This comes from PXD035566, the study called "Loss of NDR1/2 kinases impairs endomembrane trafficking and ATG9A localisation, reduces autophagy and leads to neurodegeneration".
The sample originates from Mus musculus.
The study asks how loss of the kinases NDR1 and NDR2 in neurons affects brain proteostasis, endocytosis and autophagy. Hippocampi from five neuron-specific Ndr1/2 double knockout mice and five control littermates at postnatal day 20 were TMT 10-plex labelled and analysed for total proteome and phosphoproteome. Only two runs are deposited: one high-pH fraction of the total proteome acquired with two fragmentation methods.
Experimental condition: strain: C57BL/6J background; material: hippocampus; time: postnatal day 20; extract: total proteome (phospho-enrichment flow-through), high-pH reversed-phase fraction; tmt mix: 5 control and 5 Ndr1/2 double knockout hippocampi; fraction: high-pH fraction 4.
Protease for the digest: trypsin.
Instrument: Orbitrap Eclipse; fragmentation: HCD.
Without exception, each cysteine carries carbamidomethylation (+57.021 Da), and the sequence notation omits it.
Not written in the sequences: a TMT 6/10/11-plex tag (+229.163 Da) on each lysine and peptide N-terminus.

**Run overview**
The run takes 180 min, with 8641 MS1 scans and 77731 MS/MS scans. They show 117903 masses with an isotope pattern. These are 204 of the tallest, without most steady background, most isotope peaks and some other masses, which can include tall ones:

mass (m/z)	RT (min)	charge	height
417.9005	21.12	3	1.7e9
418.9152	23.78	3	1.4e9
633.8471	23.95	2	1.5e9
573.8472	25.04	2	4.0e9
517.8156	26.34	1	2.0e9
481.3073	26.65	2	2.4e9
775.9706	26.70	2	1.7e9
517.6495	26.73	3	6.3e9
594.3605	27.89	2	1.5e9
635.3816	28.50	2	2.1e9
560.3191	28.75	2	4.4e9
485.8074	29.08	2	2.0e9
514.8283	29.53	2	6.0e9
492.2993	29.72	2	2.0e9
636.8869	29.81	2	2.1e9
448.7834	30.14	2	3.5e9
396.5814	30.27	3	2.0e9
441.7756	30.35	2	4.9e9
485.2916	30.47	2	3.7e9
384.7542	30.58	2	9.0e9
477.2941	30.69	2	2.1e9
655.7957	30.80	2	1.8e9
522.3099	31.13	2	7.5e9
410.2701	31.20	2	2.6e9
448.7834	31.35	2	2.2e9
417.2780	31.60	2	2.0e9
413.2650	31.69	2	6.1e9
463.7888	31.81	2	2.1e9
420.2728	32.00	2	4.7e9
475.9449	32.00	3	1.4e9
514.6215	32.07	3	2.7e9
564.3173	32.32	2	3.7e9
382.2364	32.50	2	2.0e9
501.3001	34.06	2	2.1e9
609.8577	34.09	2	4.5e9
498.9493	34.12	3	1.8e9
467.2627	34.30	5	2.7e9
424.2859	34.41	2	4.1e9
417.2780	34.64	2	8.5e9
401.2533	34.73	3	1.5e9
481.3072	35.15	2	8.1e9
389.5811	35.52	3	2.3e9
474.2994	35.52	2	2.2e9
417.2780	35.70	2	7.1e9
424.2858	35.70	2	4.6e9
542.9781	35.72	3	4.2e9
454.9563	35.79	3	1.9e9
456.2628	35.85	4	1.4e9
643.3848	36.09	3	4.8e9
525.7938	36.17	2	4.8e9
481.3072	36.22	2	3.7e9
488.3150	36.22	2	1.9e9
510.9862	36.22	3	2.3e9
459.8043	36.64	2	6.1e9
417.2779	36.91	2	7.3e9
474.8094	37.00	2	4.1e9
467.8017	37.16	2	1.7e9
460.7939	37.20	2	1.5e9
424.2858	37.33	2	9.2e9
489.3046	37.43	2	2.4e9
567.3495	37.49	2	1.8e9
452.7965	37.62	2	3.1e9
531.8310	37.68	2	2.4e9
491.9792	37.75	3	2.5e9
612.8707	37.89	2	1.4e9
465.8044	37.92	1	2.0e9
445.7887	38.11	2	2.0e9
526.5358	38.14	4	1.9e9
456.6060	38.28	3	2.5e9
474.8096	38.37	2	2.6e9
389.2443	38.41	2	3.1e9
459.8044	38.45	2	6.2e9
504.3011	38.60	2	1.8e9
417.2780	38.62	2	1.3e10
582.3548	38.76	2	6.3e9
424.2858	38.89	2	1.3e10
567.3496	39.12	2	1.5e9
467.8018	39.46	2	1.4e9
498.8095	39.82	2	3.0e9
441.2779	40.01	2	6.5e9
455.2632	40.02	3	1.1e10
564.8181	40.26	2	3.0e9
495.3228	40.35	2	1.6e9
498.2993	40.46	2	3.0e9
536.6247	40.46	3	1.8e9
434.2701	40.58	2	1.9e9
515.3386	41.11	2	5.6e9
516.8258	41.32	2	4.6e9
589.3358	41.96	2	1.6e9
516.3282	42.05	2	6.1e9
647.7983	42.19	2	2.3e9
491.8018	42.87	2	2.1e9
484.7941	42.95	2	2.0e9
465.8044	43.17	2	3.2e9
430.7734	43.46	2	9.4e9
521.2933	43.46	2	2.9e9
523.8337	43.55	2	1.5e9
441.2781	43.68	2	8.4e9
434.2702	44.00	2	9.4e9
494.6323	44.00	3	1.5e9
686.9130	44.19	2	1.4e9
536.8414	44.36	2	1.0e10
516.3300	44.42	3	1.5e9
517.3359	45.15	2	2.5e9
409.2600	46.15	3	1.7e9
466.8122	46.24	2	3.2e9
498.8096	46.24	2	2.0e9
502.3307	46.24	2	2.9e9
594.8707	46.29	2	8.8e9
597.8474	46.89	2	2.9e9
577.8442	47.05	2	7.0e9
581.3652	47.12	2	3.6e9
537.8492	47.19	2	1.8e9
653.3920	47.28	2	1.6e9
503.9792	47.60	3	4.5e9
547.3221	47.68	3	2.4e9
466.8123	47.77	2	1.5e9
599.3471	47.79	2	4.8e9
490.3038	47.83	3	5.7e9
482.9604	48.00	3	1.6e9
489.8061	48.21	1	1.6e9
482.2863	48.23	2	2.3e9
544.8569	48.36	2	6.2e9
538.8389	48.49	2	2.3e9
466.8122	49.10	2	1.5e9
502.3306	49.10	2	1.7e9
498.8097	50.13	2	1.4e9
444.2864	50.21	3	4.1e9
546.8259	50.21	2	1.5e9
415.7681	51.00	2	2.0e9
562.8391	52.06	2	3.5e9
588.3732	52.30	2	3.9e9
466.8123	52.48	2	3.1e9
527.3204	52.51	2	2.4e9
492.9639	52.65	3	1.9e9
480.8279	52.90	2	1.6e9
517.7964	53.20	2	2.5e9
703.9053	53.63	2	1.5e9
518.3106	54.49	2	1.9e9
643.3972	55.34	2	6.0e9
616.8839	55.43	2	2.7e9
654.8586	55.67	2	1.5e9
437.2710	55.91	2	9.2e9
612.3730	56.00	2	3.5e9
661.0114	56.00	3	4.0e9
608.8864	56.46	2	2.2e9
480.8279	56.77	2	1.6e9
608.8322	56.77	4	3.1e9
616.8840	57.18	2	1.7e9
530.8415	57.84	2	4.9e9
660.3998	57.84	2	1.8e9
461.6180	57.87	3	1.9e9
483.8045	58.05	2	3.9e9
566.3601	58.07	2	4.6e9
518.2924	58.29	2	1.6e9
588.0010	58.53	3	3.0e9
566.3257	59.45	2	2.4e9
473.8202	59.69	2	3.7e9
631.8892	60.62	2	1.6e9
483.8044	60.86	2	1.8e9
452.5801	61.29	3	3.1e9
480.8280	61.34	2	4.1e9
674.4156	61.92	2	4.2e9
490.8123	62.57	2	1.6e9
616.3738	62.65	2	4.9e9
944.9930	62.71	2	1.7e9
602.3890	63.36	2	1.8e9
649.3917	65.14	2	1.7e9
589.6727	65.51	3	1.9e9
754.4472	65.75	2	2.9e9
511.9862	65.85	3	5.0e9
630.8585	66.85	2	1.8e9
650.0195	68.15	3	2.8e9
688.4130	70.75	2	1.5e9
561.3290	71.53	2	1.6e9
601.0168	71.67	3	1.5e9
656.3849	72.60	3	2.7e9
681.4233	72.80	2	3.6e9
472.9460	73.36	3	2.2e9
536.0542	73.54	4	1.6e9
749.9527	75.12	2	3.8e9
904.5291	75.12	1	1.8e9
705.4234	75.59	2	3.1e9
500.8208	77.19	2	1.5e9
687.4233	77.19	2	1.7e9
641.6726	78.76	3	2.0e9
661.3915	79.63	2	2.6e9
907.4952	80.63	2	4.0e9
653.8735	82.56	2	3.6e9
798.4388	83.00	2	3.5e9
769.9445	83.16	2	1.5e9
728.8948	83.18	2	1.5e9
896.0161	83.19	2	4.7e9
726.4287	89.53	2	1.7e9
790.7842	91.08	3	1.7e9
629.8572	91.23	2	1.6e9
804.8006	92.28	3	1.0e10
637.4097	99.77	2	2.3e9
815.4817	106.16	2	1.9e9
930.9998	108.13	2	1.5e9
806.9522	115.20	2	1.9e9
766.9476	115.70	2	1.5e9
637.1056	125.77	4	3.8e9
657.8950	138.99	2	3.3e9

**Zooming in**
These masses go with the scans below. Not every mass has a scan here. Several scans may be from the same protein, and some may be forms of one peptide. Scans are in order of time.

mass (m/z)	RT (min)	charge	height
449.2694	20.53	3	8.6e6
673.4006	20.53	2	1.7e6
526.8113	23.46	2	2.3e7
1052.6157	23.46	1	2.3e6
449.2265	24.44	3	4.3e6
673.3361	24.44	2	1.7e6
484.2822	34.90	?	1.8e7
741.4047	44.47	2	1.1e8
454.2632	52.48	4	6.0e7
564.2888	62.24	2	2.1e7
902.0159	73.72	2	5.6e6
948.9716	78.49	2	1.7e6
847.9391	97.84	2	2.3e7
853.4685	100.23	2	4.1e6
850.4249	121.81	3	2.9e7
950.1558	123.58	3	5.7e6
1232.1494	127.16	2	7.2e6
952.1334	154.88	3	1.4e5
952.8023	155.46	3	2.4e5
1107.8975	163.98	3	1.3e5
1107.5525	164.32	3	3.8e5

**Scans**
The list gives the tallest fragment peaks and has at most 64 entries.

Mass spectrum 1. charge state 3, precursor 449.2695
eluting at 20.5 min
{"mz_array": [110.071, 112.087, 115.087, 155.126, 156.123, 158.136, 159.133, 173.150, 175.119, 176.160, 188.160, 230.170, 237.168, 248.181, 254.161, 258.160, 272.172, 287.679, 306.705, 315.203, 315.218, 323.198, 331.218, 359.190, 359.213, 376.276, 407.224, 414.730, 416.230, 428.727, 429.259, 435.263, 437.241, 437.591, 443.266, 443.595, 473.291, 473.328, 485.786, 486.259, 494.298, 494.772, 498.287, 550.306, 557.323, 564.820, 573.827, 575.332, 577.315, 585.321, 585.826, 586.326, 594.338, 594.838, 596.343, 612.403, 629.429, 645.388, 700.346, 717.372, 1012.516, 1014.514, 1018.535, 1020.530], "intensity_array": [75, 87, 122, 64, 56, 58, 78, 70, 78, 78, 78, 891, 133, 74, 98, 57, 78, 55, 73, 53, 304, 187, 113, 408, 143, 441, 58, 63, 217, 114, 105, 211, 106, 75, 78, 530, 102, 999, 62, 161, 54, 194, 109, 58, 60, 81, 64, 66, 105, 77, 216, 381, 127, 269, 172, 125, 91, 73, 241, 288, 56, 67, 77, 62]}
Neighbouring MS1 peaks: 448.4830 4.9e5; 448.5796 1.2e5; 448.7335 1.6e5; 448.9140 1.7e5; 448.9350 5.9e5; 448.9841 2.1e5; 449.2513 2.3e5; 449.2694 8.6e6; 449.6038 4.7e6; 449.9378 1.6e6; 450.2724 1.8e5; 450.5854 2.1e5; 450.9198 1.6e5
Candidate: ERSDRPK
Conf.: near certain
Assigned peaks: 473.33 = y2, 230.17 = cleaved tag, 443.60 = parent-NH3+++, 376.28 = y1, 359.19 = b4++, 315.22 = y3++, 717.37 = b4, 700.35 = b4-NH3, 359.21 = b1, 237.17 = y2++, 612.40 = y3-NH3, 428.73 = b5-NH3++, 331.22 = a1, 498.29 = b2-NH3, 437.24 = b5++, 254.16 = internal RP, 629.43 = y3, 112.09 = Imm-R-NH3, 443.27 = parent-H2O+++, 585.32 = b3-NH3, 306.71 = y3-NH3++, 485.79 = y6-NH3++, 258.16 = b2++, 494.30 = y6++

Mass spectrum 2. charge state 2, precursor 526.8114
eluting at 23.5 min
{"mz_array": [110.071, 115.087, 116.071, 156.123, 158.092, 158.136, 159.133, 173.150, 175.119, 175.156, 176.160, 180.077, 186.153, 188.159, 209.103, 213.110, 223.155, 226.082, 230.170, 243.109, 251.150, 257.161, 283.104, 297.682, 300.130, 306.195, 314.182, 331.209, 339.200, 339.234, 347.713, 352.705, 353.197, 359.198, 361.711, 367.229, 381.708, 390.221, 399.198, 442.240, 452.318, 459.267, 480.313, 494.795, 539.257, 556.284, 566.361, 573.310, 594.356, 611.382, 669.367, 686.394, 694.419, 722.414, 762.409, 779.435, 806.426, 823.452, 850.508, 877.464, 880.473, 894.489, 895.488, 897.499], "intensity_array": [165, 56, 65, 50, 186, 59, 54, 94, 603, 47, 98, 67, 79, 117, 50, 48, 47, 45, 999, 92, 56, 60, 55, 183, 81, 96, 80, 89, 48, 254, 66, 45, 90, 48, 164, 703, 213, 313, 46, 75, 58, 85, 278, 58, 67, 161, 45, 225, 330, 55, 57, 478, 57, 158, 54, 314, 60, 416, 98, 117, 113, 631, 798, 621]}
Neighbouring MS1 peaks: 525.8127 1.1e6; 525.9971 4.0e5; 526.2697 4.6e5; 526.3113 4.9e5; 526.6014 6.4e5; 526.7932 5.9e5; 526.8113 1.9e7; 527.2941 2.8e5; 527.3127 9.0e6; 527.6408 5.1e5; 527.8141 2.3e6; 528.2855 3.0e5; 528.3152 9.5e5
Candidate: HLNQGVR
Conf.: near certain
Assigned peaks: 230.17 = cleaved tag, 367.23 = b1, 175.12 = y1, 686.39 = y6, 594.36 = b3, 779.44 = b5, 390.22 = b5++, 480.31 = b2, 339.23 = a1, 573.31 = y5, 381.71 = b5-NH3++, 158.09 = y1-NH3, 110.07 = Imm-H, 361.71 = b4++, 556.28 = y5-NH3, 722.41 = b4, 243.11 = internal NQ, 353.20 = b4-NH3++, 331.21 = y3, 459.27 = y4, 300.13 = internal NQG, 314.18 = y3-NH3, 442.24 = y4-NH3, 257.16 = y2-NH3, 452.32 = a2, 669.37 = y6-NH3, 694.42 = a4, 762.41 = b5-NH3, 399.20 = internal NQGV, 566.36 = a3, 352.71 = b4-H2O++

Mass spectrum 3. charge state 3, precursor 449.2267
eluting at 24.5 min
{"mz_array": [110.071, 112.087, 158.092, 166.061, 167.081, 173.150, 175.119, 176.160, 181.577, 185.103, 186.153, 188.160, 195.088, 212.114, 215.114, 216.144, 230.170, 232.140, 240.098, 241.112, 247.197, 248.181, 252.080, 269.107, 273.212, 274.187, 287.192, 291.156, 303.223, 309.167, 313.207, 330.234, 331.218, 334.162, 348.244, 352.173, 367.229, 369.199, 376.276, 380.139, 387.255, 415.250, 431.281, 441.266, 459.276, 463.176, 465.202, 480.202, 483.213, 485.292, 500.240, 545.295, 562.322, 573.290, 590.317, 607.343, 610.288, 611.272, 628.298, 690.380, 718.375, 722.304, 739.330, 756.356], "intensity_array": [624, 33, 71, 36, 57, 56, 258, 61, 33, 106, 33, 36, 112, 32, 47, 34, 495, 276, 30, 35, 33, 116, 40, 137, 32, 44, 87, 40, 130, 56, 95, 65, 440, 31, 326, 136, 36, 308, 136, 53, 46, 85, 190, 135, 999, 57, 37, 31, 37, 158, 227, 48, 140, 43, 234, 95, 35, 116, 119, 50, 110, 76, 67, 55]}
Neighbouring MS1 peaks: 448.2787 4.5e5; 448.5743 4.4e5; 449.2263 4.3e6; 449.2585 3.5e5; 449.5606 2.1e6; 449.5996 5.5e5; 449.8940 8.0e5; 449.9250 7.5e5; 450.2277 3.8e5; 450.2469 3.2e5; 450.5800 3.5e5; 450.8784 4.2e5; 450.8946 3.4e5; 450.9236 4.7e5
Candidate: TQMQQMHGR
Conf.: near certain
Assigned peaks: 459.28 = b2, 110.07 = Imm-H, 230.17 = cleaved tag, 331.22 = b1, 369.20 = y3, 232.14 = y2, 175.12 = y1, 590.32 = b3, 500.24 = y4, 431.28 = a2, 562.32 = a3, 269.11 = internal MH, 352.17 = y3-NH3, 441.27 = b2-H2O, 303.22 = a1, 628.30 = y5, 611.27 = y5-NH3, 195.09 = internal HG, 718.38 = b4, 185.10 = y3++, 158.09 = y1-NH3, 739.33 = y6-NH3, 756.36 = y6, 690.38 = a4, 215.11 = y2-NH3, 573.29 = b3-NH3, 483.21 = y4-NH3, 241.11 = internal MH-CO, 112.09 = Imm-R-NH3

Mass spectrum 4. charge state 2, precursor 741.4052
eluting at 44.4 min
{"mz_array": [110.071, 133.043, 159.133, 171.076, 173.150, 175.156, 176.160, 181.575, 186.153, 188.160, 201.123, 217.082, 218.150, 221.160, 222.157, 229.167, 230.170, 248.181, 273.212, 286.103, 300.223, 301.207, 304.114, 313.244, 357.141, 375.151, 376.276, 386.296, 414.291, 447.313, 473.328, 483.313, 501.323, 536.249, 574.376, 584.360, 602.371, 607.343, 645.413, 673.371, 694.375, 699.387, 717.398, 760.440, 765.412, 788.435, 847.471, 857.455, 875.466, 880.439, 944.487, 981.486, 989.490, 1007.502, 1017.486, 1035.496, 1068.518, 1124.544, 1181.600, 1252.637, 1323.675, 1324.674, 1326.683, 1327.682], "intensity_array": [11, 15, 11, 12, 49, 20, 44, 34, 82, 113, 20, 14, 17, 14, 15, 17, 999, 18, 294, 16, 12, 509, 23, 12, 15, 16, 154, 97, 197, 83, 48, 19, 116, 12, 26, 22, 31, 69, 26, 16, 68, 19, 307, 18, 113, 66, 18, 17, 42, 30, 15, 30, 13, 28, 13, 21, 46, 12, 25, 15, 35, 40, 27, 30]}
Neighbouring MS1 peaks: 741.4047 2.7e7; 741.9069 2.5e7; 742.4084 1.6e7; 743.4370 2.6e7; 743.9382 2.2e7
Candidate: ALSTDASCAK
Conf.: near certain
Assigned peaks: 230.17 = cleaved tag, 301.21 = b1, 717.40 = b5, 273.21 = a1, 414.29 = b2, 376.28 = y1, 501.32 = b3, 765.41 = y5, 386.30 = a2, 447.31 = y2, 607.34 = y3, 694.38 = y4, 788.44 = b6, 473.33 = a3, 1068.52 = y8, 875.47 = b7, 602.37 = b4, 981.49 = y7, 880.44 = y6, 1007.50 = a8, 574.38 = a4, 1181.60 = y9, 304.11 = internal STD, 584.36 = b4-H2O, 1035.50 = b8, 201.12 = internal LS, 483.31 = b3-H2O, 699.39 = b5-H2O, 760.44 = a6, 847.47 = a7, 857.46 = b7-H2O, 286.10 = internal STD-H2O, 375.15 = internal STDA, 133.04 = Imm-C(cam), 217.08 = internal TD, 1017.49 = b8-H2O

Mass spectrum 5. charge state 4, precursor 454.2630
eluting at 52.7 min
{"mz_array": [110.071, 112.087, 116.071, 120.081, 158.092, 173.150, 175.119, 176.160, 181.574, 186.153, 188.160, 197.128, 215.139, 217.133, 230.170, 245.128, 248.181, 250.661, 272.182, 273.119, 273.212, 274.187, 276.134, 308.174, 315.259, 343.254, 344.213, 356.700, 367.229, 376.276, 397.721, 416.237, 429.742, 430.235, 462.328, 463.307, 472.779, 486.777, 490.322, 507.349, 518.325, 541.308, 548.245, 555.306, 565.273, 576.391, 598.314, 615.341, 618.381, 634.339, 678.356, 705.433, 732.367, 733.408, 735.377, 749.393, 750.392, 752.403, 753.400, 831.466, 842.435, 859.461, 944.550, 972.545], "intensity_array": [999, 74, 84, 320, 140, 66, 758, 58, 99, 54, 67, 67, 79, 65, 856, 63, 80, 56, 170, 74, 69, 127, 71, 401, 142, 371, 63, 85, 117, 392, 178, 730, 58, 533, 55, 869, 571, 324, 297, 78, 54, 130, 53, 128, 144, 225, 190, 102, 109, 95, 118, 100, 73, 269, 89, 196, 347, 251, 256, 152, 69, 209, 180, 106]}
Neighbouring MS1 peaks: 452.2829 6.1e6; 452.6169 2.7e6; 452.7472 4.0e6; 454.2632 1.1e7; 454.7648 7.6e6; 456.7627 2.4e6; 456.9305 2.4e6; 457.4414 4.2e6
Candidate: NRDPFIHEISK
Conf.: near certain
Assigned peaks: 110.07 = Imm-H, 463.31 = y2, 230.17 = cleaved tag, 430.24 = b5++, 308.17 = b3++, 376.28 = y1, 486.78 = b6++, 120.08 = Imm-F, 576.39 = y3, 859.46 = b5, 598.31 = b3-NH3, 944.55 = a6, 831.47 = a5, 555.31 = b7++, 972.55 = b6, 615.34 = b3, 705.43 = y4, 356.70 = b4++, 112.09 = Imm-R-NH3, 842.44 = b5-NH3, 344.21 = b1, 250.66 = b2++

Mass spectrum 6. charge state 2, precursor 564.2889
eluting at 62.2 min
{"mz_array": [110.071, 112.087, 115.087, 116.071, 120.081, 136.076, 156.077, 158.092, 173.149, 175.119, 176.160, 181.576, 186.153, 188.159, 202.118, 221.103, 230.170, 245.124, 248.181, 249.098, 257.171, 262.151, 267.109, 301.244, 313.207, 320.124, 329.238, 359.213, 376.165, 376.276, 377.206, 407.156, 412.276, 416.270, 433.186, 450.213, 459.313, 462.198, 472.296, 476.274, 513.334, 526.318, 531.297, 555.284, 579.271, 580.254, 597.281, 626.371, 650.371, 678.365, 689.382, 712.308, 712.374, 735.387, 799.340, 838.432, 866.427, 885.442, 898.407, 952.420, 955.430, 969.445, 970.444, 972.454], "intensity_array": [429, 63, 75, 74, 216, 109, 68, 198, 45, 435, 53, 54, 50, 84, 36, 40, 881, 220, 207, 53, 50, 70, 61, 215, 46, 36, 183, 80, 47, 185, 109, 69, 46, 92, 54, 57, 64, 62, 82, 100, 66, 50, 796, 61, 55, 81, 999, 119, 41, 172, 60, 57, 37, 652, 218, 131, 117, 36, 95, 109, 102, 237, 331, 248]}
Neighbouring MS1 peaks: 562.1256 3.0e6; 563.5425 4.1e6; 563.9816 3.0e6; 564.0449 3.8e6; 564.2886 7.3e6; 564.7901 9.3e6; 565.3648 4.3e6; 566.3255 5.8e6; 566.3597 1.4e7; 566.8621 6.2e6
Candidate: VSDFGMSR
Conf.: near certain
Assigned peaks: 597.28 = y5, 230.17 = cleaved tag, 531.30 = b3, 735.39 = b5, 175.12 = y1, 245.12 = y2-NH3, 799.34 = y7, 120.08 = Imm-F, 301.24 = a1, 158.09 = y1-NH3, 329.24 = b1, 678.37 = b4, 838.43 = a6, 866.43 = b6, 416.27 = b2, 580.25 = y5-NH3, 262.15 = y2, 407.16 = internal SDFG, 112.09 = Imm-R-NH3, 555.28 = parent-H2O++, 450.21 = y4, 712.31 = y6, 579.27 = y5-H2O, 433.19 = y4-NH3, 376.17 = y3-NH3, 650.37 = a4, 320.12 = internal DFG

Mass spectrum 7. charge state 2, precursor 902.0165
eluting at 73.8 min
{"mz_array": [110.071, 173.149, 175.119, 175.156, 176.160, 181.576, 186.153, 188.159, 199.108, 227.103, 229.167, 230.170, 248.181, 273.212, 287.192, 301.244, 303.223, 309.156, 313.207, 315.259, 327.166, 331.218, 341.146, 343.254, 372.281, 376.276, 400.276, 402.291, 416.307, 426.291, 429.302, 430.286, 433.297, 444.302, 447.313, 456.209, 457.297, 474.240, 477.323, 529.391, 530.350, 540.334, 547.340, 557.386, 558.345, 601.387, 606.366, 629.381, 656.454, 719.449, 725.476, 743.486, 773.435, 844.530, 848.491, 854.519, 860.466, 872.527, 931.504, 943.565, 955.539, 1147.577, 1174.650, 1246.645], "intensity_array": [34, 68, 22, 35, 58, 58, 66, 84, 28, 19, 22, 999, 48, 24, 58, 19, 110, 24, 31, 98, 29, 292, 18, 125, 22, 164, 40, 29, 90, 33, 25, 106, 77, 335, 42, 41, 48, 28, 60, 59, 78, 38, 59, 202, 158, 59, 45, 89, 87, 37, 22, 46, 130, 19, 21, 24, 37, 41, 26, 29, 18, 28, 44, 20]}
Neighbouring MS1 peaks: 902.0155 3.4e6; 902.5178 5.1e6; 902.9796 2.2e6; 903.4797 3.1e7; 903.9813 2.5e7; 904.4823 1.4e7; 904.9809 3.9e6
Candidate: TLIVSEASPENGK
Conf.: near certain
Assigned peaks: 230.17 = cleaved tag, 444.30 = b2, 331.22 = b1, 557.39 = b3, 376.28 = y1, 773.44 = y5, 303.22 = a1, 416.31 = a2, 656.45 = b4, 433.30 = y2, 547.34 = y3, 529.39 = a3, 743.49 = b5, 872.53 = b6, 860.47 = y6, 426.29 = b2-H2O, 943.57 = b7, 1147.58 = y9, 931.50 = y7, 854.52 = b6-H2O, 725.48 = b5-H2O, 1246.65 = y10, 844.53 = a6, 341.15 = internal PEN

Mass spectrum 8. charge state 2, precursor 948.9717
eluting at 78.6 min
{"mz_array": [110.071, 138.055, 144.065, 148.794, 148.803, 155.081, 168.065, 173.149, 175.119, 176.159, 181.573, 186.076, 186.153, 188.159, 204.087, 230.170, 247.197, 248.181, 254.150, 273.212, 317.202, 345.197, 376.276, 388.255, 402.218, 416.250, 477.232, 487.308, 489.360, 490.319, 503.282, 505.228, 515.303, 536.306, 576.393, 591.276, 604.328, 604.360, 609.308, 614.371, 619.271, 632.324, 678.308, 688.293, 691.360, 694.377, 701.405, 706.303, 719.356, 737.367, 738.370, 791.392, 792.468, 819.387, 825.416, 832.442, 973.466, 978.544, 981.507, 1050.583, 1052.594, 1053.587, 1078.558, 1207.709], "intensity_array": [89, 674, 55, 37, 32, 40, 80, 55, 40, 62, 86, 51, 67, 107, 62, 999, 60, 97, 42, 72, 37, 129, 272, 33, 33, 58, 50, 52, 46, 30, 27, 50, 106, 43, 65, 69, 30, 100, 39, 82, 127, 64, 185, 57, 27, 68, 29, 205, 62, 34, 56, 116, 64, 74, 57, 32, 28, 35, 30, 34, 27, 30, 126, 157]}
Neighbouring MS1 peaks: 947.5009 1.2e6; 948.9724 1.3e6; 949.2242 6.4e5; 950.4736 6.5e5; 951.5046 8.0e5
Candidate: DCNSLPGVMGTCK
Conf.: near certain
Assigned peaks: 230.17 = cleaved tag, 376.28 = y1, 706.30 = b4, 678.31 = a4, 345.20 = b1, 619.27 = b3, 1078.56 = y8, 791.39 = a5, 819.39 = b5, 591.28 = a3, 694.38 = y4, 825.42 = y5, 688.29 = b4-H2O, 477.23 = a2, 505.23 = b2, 536.31 = y2, 254.15 = internal PGV, 317.20 = a1, 981.51 = y7, 973.47 = b7

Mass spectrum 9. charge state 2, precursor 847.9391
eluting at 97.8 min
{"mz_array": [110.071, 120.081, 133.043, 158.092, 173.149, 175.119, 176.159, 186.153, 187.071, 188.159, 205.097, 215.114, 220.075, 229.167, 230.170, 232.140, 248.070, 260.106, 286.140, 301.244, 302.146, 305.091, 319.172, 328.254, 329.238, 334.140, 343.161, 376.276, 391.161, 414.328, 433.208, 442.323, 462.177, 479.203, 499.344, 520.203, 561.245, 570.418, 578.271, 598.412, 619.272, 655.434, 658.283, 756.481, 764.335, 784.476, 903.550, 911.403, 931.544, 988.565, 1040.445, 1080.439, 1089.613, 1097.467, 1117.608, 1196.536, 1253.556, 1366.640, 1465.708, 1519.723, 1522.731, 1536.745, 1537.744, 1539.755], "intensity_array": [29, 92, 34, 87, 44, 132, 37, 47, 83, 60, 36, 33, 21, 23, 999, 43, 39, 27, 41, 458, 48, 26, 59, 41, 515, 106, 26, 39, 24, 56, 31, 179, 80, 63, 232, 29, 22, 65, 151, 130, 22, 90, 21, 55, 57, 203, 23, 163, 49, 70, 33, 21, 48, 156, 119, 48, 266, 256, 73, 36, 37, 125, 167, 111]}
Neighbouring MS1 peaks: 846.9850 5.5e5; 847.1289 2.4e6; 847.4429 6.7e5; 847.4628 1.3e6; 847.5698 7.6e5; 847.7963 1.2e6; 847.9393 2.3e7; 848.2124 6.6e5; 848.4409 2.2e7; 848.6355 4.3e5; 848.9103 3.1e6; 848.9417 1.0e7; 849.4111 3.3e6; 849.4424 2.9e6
Candidate: VIGVGEFGEVCSGR
Conf.: near certain
Assigned peaks: 230.17 = cleaved tag, 329.24 = b1, 301.24 = a1, 1253.56 = y12, 1366.64 = y13, 499.34 = b3, 784.48 = b6, 442.32 = b2, 911.40 = y8, 1097.47 = y10, 578.27 = y5, 175.12 = y1, 598.41 = b4, 1117.61 = b9, 334.14 = internal GEF, 120.08 = Imm-F, 655.43 = b5, 158.09 = y1-NH3, 187.07 = internal GE, 462.18 = y4-NH3, 988.57 = b8, 570.42 = a4, 479.20 = y4, 319.17 = y3, 764.34 = y7, 414.33 = a2, 756.48 = a6, 931.54 = b7, 302.15 = y3-NH3, 1089.61 = a9, 1196.54 = y11, 232.14 = y2, 286.14 = internal VGE, 248.07 = internal CS, 205.10 = internal FG, 133.04 = Imm-C(cam), 1040.45 = y9, 215.11 = y2-NH3, 433.21 = internal VGEF, 260.11 = internal VC, 305.09 = internal CSG, 343.16 = internal GVGE, 391.16 = internal GEFG, 903.55 = a7, 561.25 = y5-NH3, 220.08 = internal CS-CO, 1080.44 = y10-NH3

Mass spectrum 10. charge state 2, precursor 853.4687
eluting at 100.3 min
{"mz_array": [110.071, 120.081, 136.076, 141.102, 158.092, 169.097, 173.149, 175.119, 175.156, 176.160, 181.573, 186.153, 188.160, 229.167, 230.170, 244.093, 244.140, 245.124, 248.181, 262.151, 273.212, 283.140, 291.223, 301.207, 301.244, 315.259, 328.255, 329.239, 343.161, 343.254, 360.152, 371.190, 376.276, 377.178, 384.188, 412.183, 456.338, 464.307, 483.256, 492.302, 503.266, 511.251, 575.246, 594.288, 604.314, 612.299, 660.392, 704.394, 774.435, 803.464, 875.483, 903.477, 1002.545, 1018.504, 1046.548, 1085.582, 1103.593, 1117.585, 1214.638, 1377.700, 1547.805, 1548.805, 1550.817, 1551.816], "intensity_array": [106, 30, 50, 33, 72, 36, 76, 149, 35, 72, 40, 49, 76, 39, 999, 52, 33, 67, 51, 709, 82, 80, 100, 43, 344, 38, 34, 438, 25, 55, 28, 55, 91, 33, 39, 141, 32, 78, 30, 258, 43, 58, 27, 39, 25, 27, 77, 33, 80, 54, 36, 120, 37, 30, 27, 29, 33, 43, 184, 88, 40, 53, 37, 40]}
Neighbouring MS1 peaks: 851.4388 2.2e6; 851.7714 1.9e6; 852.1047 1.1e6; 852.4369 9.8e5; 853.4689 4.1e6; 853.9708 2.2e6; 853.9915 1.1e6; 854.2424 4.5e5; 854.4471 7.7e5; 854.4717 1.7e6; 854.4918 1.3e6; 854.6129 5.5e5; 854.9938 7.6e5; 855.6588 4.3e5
Candidate: VYPANEVTLLDSR
Conf.: near certain
Assigned peaks: 230.17 = cleaved tag, 262.15 = y2, 329.24 = b1, 301.24 = a1, 492.30 = b2, 1214.64 = y11, 175.12 = y1, 412.18 = internal PANE, 903.48 = b6, 1377.70 = y12, 774.44 = b5, 283.14 = internal PAN, 464.31 = a2, 660.39 = b4, 158.09 = y1-NH3, 245.12 = y2-NH3, 511.25 = internal PANEV, 803.46 = y7, 244.09 = internal NE, 136.08 = Imm-Y, 1117.59 = y10, 1002.55 = b7, 169.10 = internal PA, 875.48 = a6, 704.39 = y6, 377.18 = y3, 244.14 = y2-H2O, 141.10 = internal PA-CO, 1103.59 = b8, 1085.58 = b8-H2O, 360.15 = y3-NH3, 1046.55 = y9, 612.30 = internal PANEVT, 343.16 = internal NEV

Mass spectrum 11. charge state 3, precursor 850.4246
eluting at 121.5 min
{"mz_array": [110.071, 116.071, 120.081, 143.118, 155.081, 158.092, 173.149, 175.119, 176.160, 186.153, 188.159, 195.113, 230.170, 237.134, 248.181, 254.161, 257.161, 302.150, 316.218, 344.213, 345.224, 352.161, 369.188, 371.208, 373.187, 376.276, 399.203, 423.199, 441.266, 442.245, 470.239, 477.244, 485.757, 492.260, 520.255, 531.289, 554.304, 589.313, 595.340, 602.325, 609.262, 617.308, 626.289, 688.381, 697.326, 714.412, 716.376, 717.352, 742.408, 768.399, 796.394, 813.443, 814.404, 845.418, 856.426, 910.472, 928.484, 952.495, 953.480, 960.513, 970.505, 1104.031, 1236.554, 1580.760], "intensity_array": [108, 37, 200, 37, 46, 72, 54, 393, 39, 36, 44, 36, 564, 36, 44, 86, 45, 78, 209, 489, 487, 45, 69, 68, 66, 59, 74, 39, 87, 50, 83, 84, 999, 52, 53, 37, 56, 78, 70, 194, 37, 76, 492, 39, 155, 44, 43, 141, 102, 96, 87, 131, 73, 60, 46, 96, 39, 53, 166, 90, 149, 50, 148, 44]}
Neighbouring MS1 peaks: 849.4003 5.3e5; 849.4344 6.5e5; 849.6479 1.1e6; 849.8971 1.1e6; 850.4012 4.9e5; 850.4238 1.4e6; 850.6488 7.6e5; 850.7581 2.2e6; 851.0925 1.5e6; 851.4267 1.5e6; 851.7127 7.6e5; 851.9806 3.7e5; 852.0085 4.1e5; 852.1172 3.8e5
Candidate: NPPGFAFVEFEDPRDAADAVR
Conf.: near certain
Assigned peaks: 485.76 = y9++, 230.17 = cleaved tag, 626.29 = internal PRDAAD, 344.21 = b1, 345.22 = y3, 175.12 = y1, 316.22 = a1, 120.08 = Imm-F, 602.33 = y6, 953.48 = y9-NH3, 970.51 = y9, 717.35 = y7, 813.44 = b6, 742.41 = b5, 960.51 = b7, 441.27 = b2, 254.16 = internal PR, 477.24 = y9-NH3++, 470.24 = internal PPGFA, 302.15 = internal PGF, 617.31 = internal PPGFAF, 399.20 = internal PPGF, 158.09 = y1-NH3, 595.34 = b4, 369.19 = internal DPR, 373.19 = internal PGFA, 520.26 = internal PGFAF, 952.50 = y9-H2O, 442.25 = y4-H2O, 856.43 = y8-NH3, 155.08 = internal PG, 257.16 = y2-NH3, 714.41 = a5, 423.20 = internal GFAF, 531.29 = y5, 195.11 = internal PP

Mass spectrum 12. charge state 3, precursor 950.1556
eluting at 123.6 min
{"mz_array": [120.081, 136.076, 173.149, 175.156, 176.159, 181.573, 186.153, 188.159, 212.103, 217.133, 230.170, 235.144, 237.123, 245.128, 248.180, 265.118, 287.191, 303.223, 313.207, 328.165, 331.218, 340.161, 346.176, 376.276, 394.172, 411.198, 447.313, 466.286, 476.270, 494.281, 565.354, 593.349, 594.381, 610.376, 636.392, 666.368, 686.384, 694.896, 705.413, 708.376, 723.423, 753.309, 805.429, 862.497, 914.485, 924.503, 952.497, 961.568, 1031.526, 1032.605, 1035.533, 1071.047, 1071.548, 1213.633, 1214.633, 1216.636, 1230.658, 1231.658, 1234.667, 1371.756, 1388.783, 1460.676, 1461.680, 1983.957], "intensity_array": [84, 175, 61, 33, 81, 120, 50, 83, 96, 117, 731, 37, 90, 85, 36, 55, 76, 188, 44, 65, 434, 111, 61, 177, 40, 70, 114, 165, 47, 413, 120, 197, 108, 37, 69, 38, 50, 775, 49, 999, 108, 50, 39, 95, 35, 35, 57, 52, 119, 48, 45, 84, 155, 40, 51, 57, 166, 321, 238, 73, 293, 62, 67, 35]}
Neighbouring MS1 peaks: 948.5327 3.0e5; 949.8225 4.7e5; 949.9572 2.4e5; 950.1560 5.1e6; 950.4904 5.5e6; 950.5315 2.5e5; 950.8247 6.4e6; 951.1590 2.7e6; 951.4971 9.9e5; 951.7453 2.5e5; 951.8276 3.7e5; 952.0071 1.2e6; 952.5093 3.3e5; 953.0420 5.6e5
Candidate: TYVDPFTYEDPNQAVREFAK
Conf.: near certain
Assigned peaks: 708.38 = b4, 694.90 = y10++, 230.17 = cleaved tag, 331.22 = b1, 494.28 = b2, 1388.78 = y10, 593.35 = b3, 303.22 = a1, 376.28 = y1, 136.08 = Imm-Y, 466.29 = a2, 1071.55 = y16++ isotope, 565.35 = a3, 217.13 = internal PF-CO, 447.31 = y2, 340.16 = internal PNQ, 594.38 = y3, 723.42 = y4, 212.10 = internal PN, 862.50 = y5-NH3, 237.12 = internal TY-CO, 245.13 = internal PF, 120.08 = Imm-F, 1071.05 = y16++, 1371.76 = y10-NH3, 411.20 = internal PNQA, 1461.68 = b10 isotope, 328.17 = internal PFT-H2O, 1460.68 = b10, 346.18 = internal PFT, 952.50 = b6, 265.12 = internal TY, 961.57 = y6-NH3, 753.31 = internal PFTYED, 686.38 = y10-NH3++, 705.41 = y4-H2O, 1032.61 = y7-NH3, 476.27 = b2-H2O, 1035.53 = b7-H2O, 805.43 = b5, 666.37 = internal PNQAVR, 924.50 = a6

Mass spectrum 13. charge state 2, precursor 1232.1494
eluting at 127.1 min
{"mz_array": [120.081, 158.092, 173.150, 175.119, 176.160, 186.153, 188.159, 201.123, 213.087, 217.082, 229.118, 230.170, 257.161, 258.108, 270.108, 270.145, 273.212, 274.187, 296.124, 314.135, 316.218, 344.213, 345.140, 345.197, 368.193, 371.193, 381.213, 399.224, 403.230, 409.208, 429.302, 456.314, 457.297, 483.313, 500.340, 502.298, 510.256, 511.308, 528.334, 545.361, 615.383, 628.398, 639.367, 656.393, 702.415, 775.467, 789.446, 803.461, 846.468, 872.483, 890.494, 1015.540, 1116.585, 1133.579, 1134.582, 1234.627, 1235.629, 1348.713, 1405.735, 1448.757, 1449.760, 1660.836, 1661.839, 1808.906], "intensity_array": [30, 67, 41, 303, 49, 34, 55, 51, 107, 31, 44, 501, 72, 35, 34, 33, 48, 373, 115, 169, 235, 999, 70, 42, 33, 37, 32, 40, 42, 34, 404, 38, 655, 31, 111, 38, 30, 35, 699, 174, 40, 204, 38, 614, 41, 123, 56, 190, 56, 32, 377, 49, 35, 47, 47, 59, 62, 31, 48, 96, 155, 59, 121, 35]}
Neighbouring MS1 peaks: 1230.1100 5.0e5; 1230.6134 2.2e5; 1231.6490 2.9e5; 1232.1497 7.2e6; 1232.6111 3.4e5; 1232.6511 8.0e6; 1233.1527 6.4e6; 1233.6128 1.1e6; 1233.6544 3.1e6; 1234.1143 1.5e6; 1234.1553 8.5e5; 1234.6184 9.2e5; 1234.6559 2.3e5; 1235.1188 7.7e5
Candidate: NLAQFPDTITGADTSSLVEVR
Conf.: near certain
Assigned peaks: 344.21 = b1, 528.33 = b3, 457.30 = b2, 656.39 = b4, 230.17 = cleaved tag, 429.30 = a2, 890.49 = y8, 274.19 = y2, 175.12 = y1, 316.22 = a1, 628.40 = a4, 803.46 = b5, 314.14 = internal PDT, 1449.76 = y14 isotope, 775.47 = a5, 296.12 = internal PDT-H2O, 500.34 = a3, 213.09 = internal PD, 1448.76 = y14, 257.16 = y2-NH3, 345.14 = internal TGAD, 158.09 = y1-NH3, 1235.63 = y12 isotope, 1234.63 = y12, 1660.84 = y16, 789.45 = y7, 201.12 = internal SL, 1015.54 = b7, 1134.58 = y11 isotope, 1133.58 = y11, 229.12 = internal VE, 403.23 = y3, 702.42 = y6, 615.38 = y5, 639.37 = b4-NH3, 502.30 = y4, 511.31 = b3-NH3, 1116.59 = b8, 872.48 = y8-H2O, 217.08 = internal DT, 120.08 = Imm-F

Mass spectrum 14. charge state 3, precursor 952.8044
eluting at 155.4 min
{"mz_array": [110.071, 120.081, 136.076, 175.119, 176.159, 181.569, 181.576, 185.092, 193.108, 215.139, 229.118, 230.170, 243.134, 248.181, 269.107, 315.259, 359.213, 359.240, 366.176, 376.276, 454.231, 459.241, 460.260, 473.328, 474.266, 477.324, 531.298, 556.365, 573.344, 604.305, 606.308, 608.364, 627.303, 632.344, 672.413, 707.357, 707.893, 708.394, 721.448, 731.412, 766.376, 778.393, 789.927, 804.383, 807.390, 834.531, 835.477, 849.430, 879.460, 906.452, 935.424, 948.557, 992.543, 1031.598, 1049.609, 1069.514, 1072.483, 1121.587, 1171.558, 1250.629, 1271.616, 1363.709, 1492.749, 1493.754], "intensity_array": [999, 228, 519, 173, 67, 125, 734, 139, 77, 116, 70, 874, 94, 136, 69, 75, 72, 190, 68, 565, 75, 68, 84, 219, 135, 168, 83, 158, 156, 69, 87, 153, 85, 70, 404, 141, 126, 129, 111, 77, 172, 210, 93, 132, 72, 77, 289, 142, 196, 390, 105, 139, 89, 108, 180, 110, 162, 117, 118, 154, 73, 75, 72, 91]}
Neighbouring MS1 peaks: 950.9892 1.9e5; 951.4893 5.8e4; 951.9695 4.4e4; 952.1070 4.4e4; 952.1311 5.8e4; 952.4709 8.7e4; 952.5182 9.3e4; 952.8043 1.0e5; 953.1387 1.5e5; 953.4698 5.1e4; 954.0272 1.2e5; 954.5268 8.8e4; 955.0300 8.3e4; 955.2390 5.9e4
Candidate: DNFTAAGYTTLEAVVHMSQDDLAR picked at isotope +2
Conf.: near certain
Assigned peaks: 110.07 = Imm-H, 230.17 = cleaved tag, 136.08 = Imm-Y, 906.45 = b7, 120.08 = Imm-F, 778.39 = b5, 359.24 = y3, 175.12 = y1, 1072.48 = y9, 849.43 = b6, 707.36 = b4, 474.27 = y4, 804.38 = y7, 1171.56 = y10, 1069.51 = b8, 935.42 = y8, 606.31 = b3, 627.30 = y11-NH3++, 1271.62 = b10, 459.24 = b2

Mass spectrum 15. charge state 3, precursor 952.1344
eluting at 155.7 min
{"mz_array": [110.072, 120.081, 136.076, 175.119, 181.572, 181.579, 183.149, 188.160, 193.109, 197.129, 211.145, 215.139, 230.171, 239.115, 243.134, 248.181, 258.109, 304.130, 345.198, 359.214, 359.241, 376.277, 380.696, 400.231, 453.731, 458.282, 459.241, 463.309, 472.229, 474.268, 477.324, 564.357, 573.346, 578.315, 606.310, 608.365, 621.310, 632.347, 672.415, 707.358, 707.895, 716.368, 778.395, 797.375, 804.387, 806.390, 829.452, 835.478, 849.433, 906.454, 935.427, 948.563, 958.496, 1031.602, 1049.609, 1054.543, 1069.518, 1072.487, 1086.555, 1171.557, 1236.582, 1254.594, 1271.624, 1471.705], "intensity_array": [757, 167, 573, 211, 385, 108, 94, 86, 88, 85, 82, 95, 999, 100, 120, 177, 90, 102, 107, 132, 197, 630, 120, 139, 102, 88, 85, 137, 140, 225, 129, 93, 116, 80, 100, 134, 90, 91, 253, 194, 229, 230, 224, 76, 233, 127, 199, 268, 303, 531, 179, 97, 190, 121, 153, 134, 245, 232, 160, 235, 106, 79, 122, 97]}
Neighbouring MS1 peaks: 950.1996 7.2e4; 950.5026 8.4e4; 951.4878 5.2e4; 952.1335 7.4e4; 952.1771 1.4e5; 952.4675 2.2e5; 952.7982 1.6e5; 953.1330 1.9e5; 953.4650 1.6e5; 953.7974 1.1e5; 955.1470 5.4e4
Candidate: DNFTAAGYTTLEAVVHMSQDDLAR
Conf.: near certain
Assigned peaks: 230.17 = cleaved tag, 110.07 = Imm-H, 136.08 = Imm-Y, 906.45 = b7, 849.43 = b6, 1069.52 = b8, 1171.56 = y10, 804.39 = y7, 1072.49 = y9, 474.27 = y4, 778.40 = b5, 175.12 = y1, 359.24 = y3, 707.36 = b4, 935.43 = y8, 120.08 = Imm-F, 1271.62 = b10, 243.13 = internal LE, 345.20 = b1, 606.31 = b3, 215.14 = internal TL, 459.24 = b2, 197.13 = internal TL-H2O, 578.32 = a3, 1254.59 = b10-NH3

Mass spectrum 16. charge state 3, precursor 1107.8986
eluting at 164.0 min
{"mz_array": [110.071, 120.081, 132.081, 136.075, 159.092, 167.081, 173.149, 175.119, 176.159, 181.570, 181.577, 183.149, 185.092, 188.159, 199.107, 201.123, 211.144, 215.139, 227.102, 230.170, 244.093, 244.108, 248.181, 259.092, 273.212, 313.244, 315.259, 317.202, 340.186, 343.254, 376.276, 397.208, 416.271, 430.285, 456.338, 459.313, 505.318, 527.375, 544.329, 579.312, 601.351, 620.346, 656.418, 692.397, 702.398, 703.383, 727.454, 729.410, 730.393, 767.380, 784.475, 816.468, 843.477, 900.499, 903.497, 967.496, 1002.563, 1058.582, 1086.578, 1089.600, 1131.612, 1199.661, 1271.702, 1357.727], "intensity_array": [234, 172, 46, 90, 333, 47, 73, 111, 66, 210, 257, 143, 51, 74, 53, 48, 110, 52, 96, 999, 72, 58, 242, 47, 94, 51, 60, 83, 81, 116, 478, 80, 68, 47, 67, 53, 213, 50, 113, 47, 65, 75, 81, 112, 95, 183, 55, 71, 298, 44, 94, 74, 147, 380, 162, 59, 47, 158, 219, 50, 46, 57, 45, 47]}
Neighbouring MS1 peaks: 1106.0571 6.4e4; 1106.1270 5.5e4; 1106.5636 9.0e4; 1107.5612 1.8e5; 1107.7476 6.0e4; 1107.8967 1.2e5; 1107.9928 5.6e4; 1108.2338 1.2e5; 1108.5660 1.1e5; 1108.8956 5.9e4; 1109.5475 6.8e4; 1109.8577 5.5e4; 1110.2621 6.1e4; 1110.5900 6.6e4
Candidate: SVQGELGWIASPLEGGWEEVSIM(ox)DEK picked at isotope +1
Conf.: near certain
Assigned peaks: 230.17 = cleaved tag, 376.28 = y1, 900.50 = b7, 159.09 = Imm-W, 730.39 = b5, 1086.58 = b8, 505.32 = y2, 703.38 = y4-CH4SO, 903.50 = y6-CH4SO, 1058.58 = a8, 843.48 = b6, 544.33 = b3, 702.40 = a5, 317.20 = b1, 340.19 = internal PLE, 397.21 = internal PLEG, 620.35 = y3, 816.47 = y5-CH4SO, 244.09 = internal EGG, 416.27 = b2, 601.35 = b4, 967.50 = y6, 1199.66 = b9, 1357.73 = b11, 1002.56 = y7-CH4SO, 1131.61 = y8-CH4SO, 767.38 = y4

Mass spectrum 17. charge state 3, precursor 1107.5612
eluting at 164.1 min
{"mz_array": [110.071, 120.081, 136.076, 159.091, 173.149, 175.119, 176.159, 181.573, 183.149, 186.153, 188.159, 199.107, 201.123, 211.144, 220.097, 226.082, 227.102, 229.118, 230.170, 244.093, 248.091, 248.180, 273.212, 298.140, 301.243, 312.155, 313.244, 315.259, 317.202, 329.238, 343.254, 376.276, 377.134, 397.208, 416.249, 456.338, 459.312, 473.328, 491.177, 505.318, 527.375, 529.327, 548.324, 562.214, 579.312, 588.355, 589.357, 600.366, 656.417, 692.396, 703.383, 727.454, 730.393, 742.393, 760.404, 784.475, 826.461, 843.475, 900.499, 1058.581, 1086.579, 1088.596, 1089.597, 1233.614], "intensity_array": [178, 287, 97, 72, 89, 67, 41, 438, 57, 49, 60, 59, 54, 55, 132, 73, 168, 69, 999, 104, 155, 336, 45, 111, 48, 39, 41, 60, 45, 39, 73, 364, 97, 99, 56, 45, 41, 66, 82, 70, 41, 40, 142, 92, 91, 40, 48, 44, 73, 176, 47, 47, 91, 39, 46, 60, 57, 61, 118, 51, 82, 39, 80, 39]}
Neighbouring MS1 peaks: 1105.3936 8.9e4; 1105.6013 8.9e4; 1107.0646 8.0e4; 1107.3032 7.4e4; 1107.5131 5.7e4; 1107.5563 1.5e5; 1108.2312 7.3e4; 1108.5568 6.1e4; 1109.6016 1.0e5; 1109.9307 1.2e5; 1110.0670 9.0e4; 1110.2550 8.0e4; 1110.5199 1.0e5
Candidate: SVQGELGWIASPLEGGWEEVSIM(ox)DEK
Conf.: very likely
Assigned peaks: 230.17 = cleaved tag, 376.28 = y1, 900.50 = b7, 730.39 = b5, 1086.58 = b8, 159.09 = Imm-W, 505.32 = y2, 843.48 = b6, 1058.58 = a8, 703.38 = y4-CH4SO, 317.20 = b1

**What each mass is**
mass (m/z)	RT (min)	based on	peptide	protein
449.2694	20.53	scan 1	ERSDRPK	Epha4
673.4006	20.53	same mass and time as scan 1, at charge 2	ERSDRPK	Epha4
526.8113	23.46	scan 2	HLNQGVR	Epha4
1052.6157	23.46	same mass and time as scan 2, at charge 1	HLNQGVR	Epha4
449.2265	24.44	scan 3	TQMQQMHGR	Epha4
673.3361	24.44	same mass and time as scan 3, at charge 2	TQMQQMHGR	Epha4
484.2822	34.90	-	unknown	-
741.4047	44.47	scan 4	ALSTDASCAK	Epha4
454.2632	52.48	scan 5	NRDPFIHEISK	Gprasp1
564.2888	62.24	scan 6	VSDFGMSR	Epha4
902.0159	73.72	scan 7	TLIVSEASPENGK	Gprasp1
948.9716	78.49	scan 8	DCNSLPGVMGTCK	Epha4
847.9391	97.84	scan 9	VIGVGEFGEVCSGR	Epha4
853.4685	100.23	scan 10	VYPANEVTLLDSR	Epha4
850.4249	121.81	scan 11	NPPGFAFVEFEDPRDAADAVR	Srsf3
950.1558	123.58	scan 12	TYVDPFTYEDPNQAVREFAK	Epha4
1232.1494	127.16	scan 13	NLAQFPDTITGADTSSLVEVR	Epha4
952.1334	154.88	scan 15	DNFTAAGYTTLEAVVHMSQDDLAR	Epha4
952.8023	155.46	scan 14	DNFTAAGYTTLEAVVHMSQDDLAR picked at isotope +2	Epha4
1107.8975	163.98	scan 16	SVQGELGWIASPLEGGWEEVSIM(ox)DEK picked at isotope +1	Epha4
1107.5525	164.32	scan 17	SVQGELGWIASPLEGGWEEVSIM(ox)DEK	Epha4

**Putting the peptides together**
- Scans 1, 2, 3, 4, 6, 8, 9, 10, 12, 13, 14, 15, 16 and 17: 12 peptides of Ephrin type-A receptor 4 (Epha4, Q03137). These scans cover residues 25-63, 107-119, 210-230, 283-292, 588-614, 626-639, 762-769, 864-870, 930-953 and 974-982 of its 986 residues.
- Scans 5 and 7: 2 peptides of G-protein coupled receptor-associated sorting protein 1 (Gprasp1, Q5U4C1). These scans cover residues 916-928 and 1116-1126 of its 1347 residues.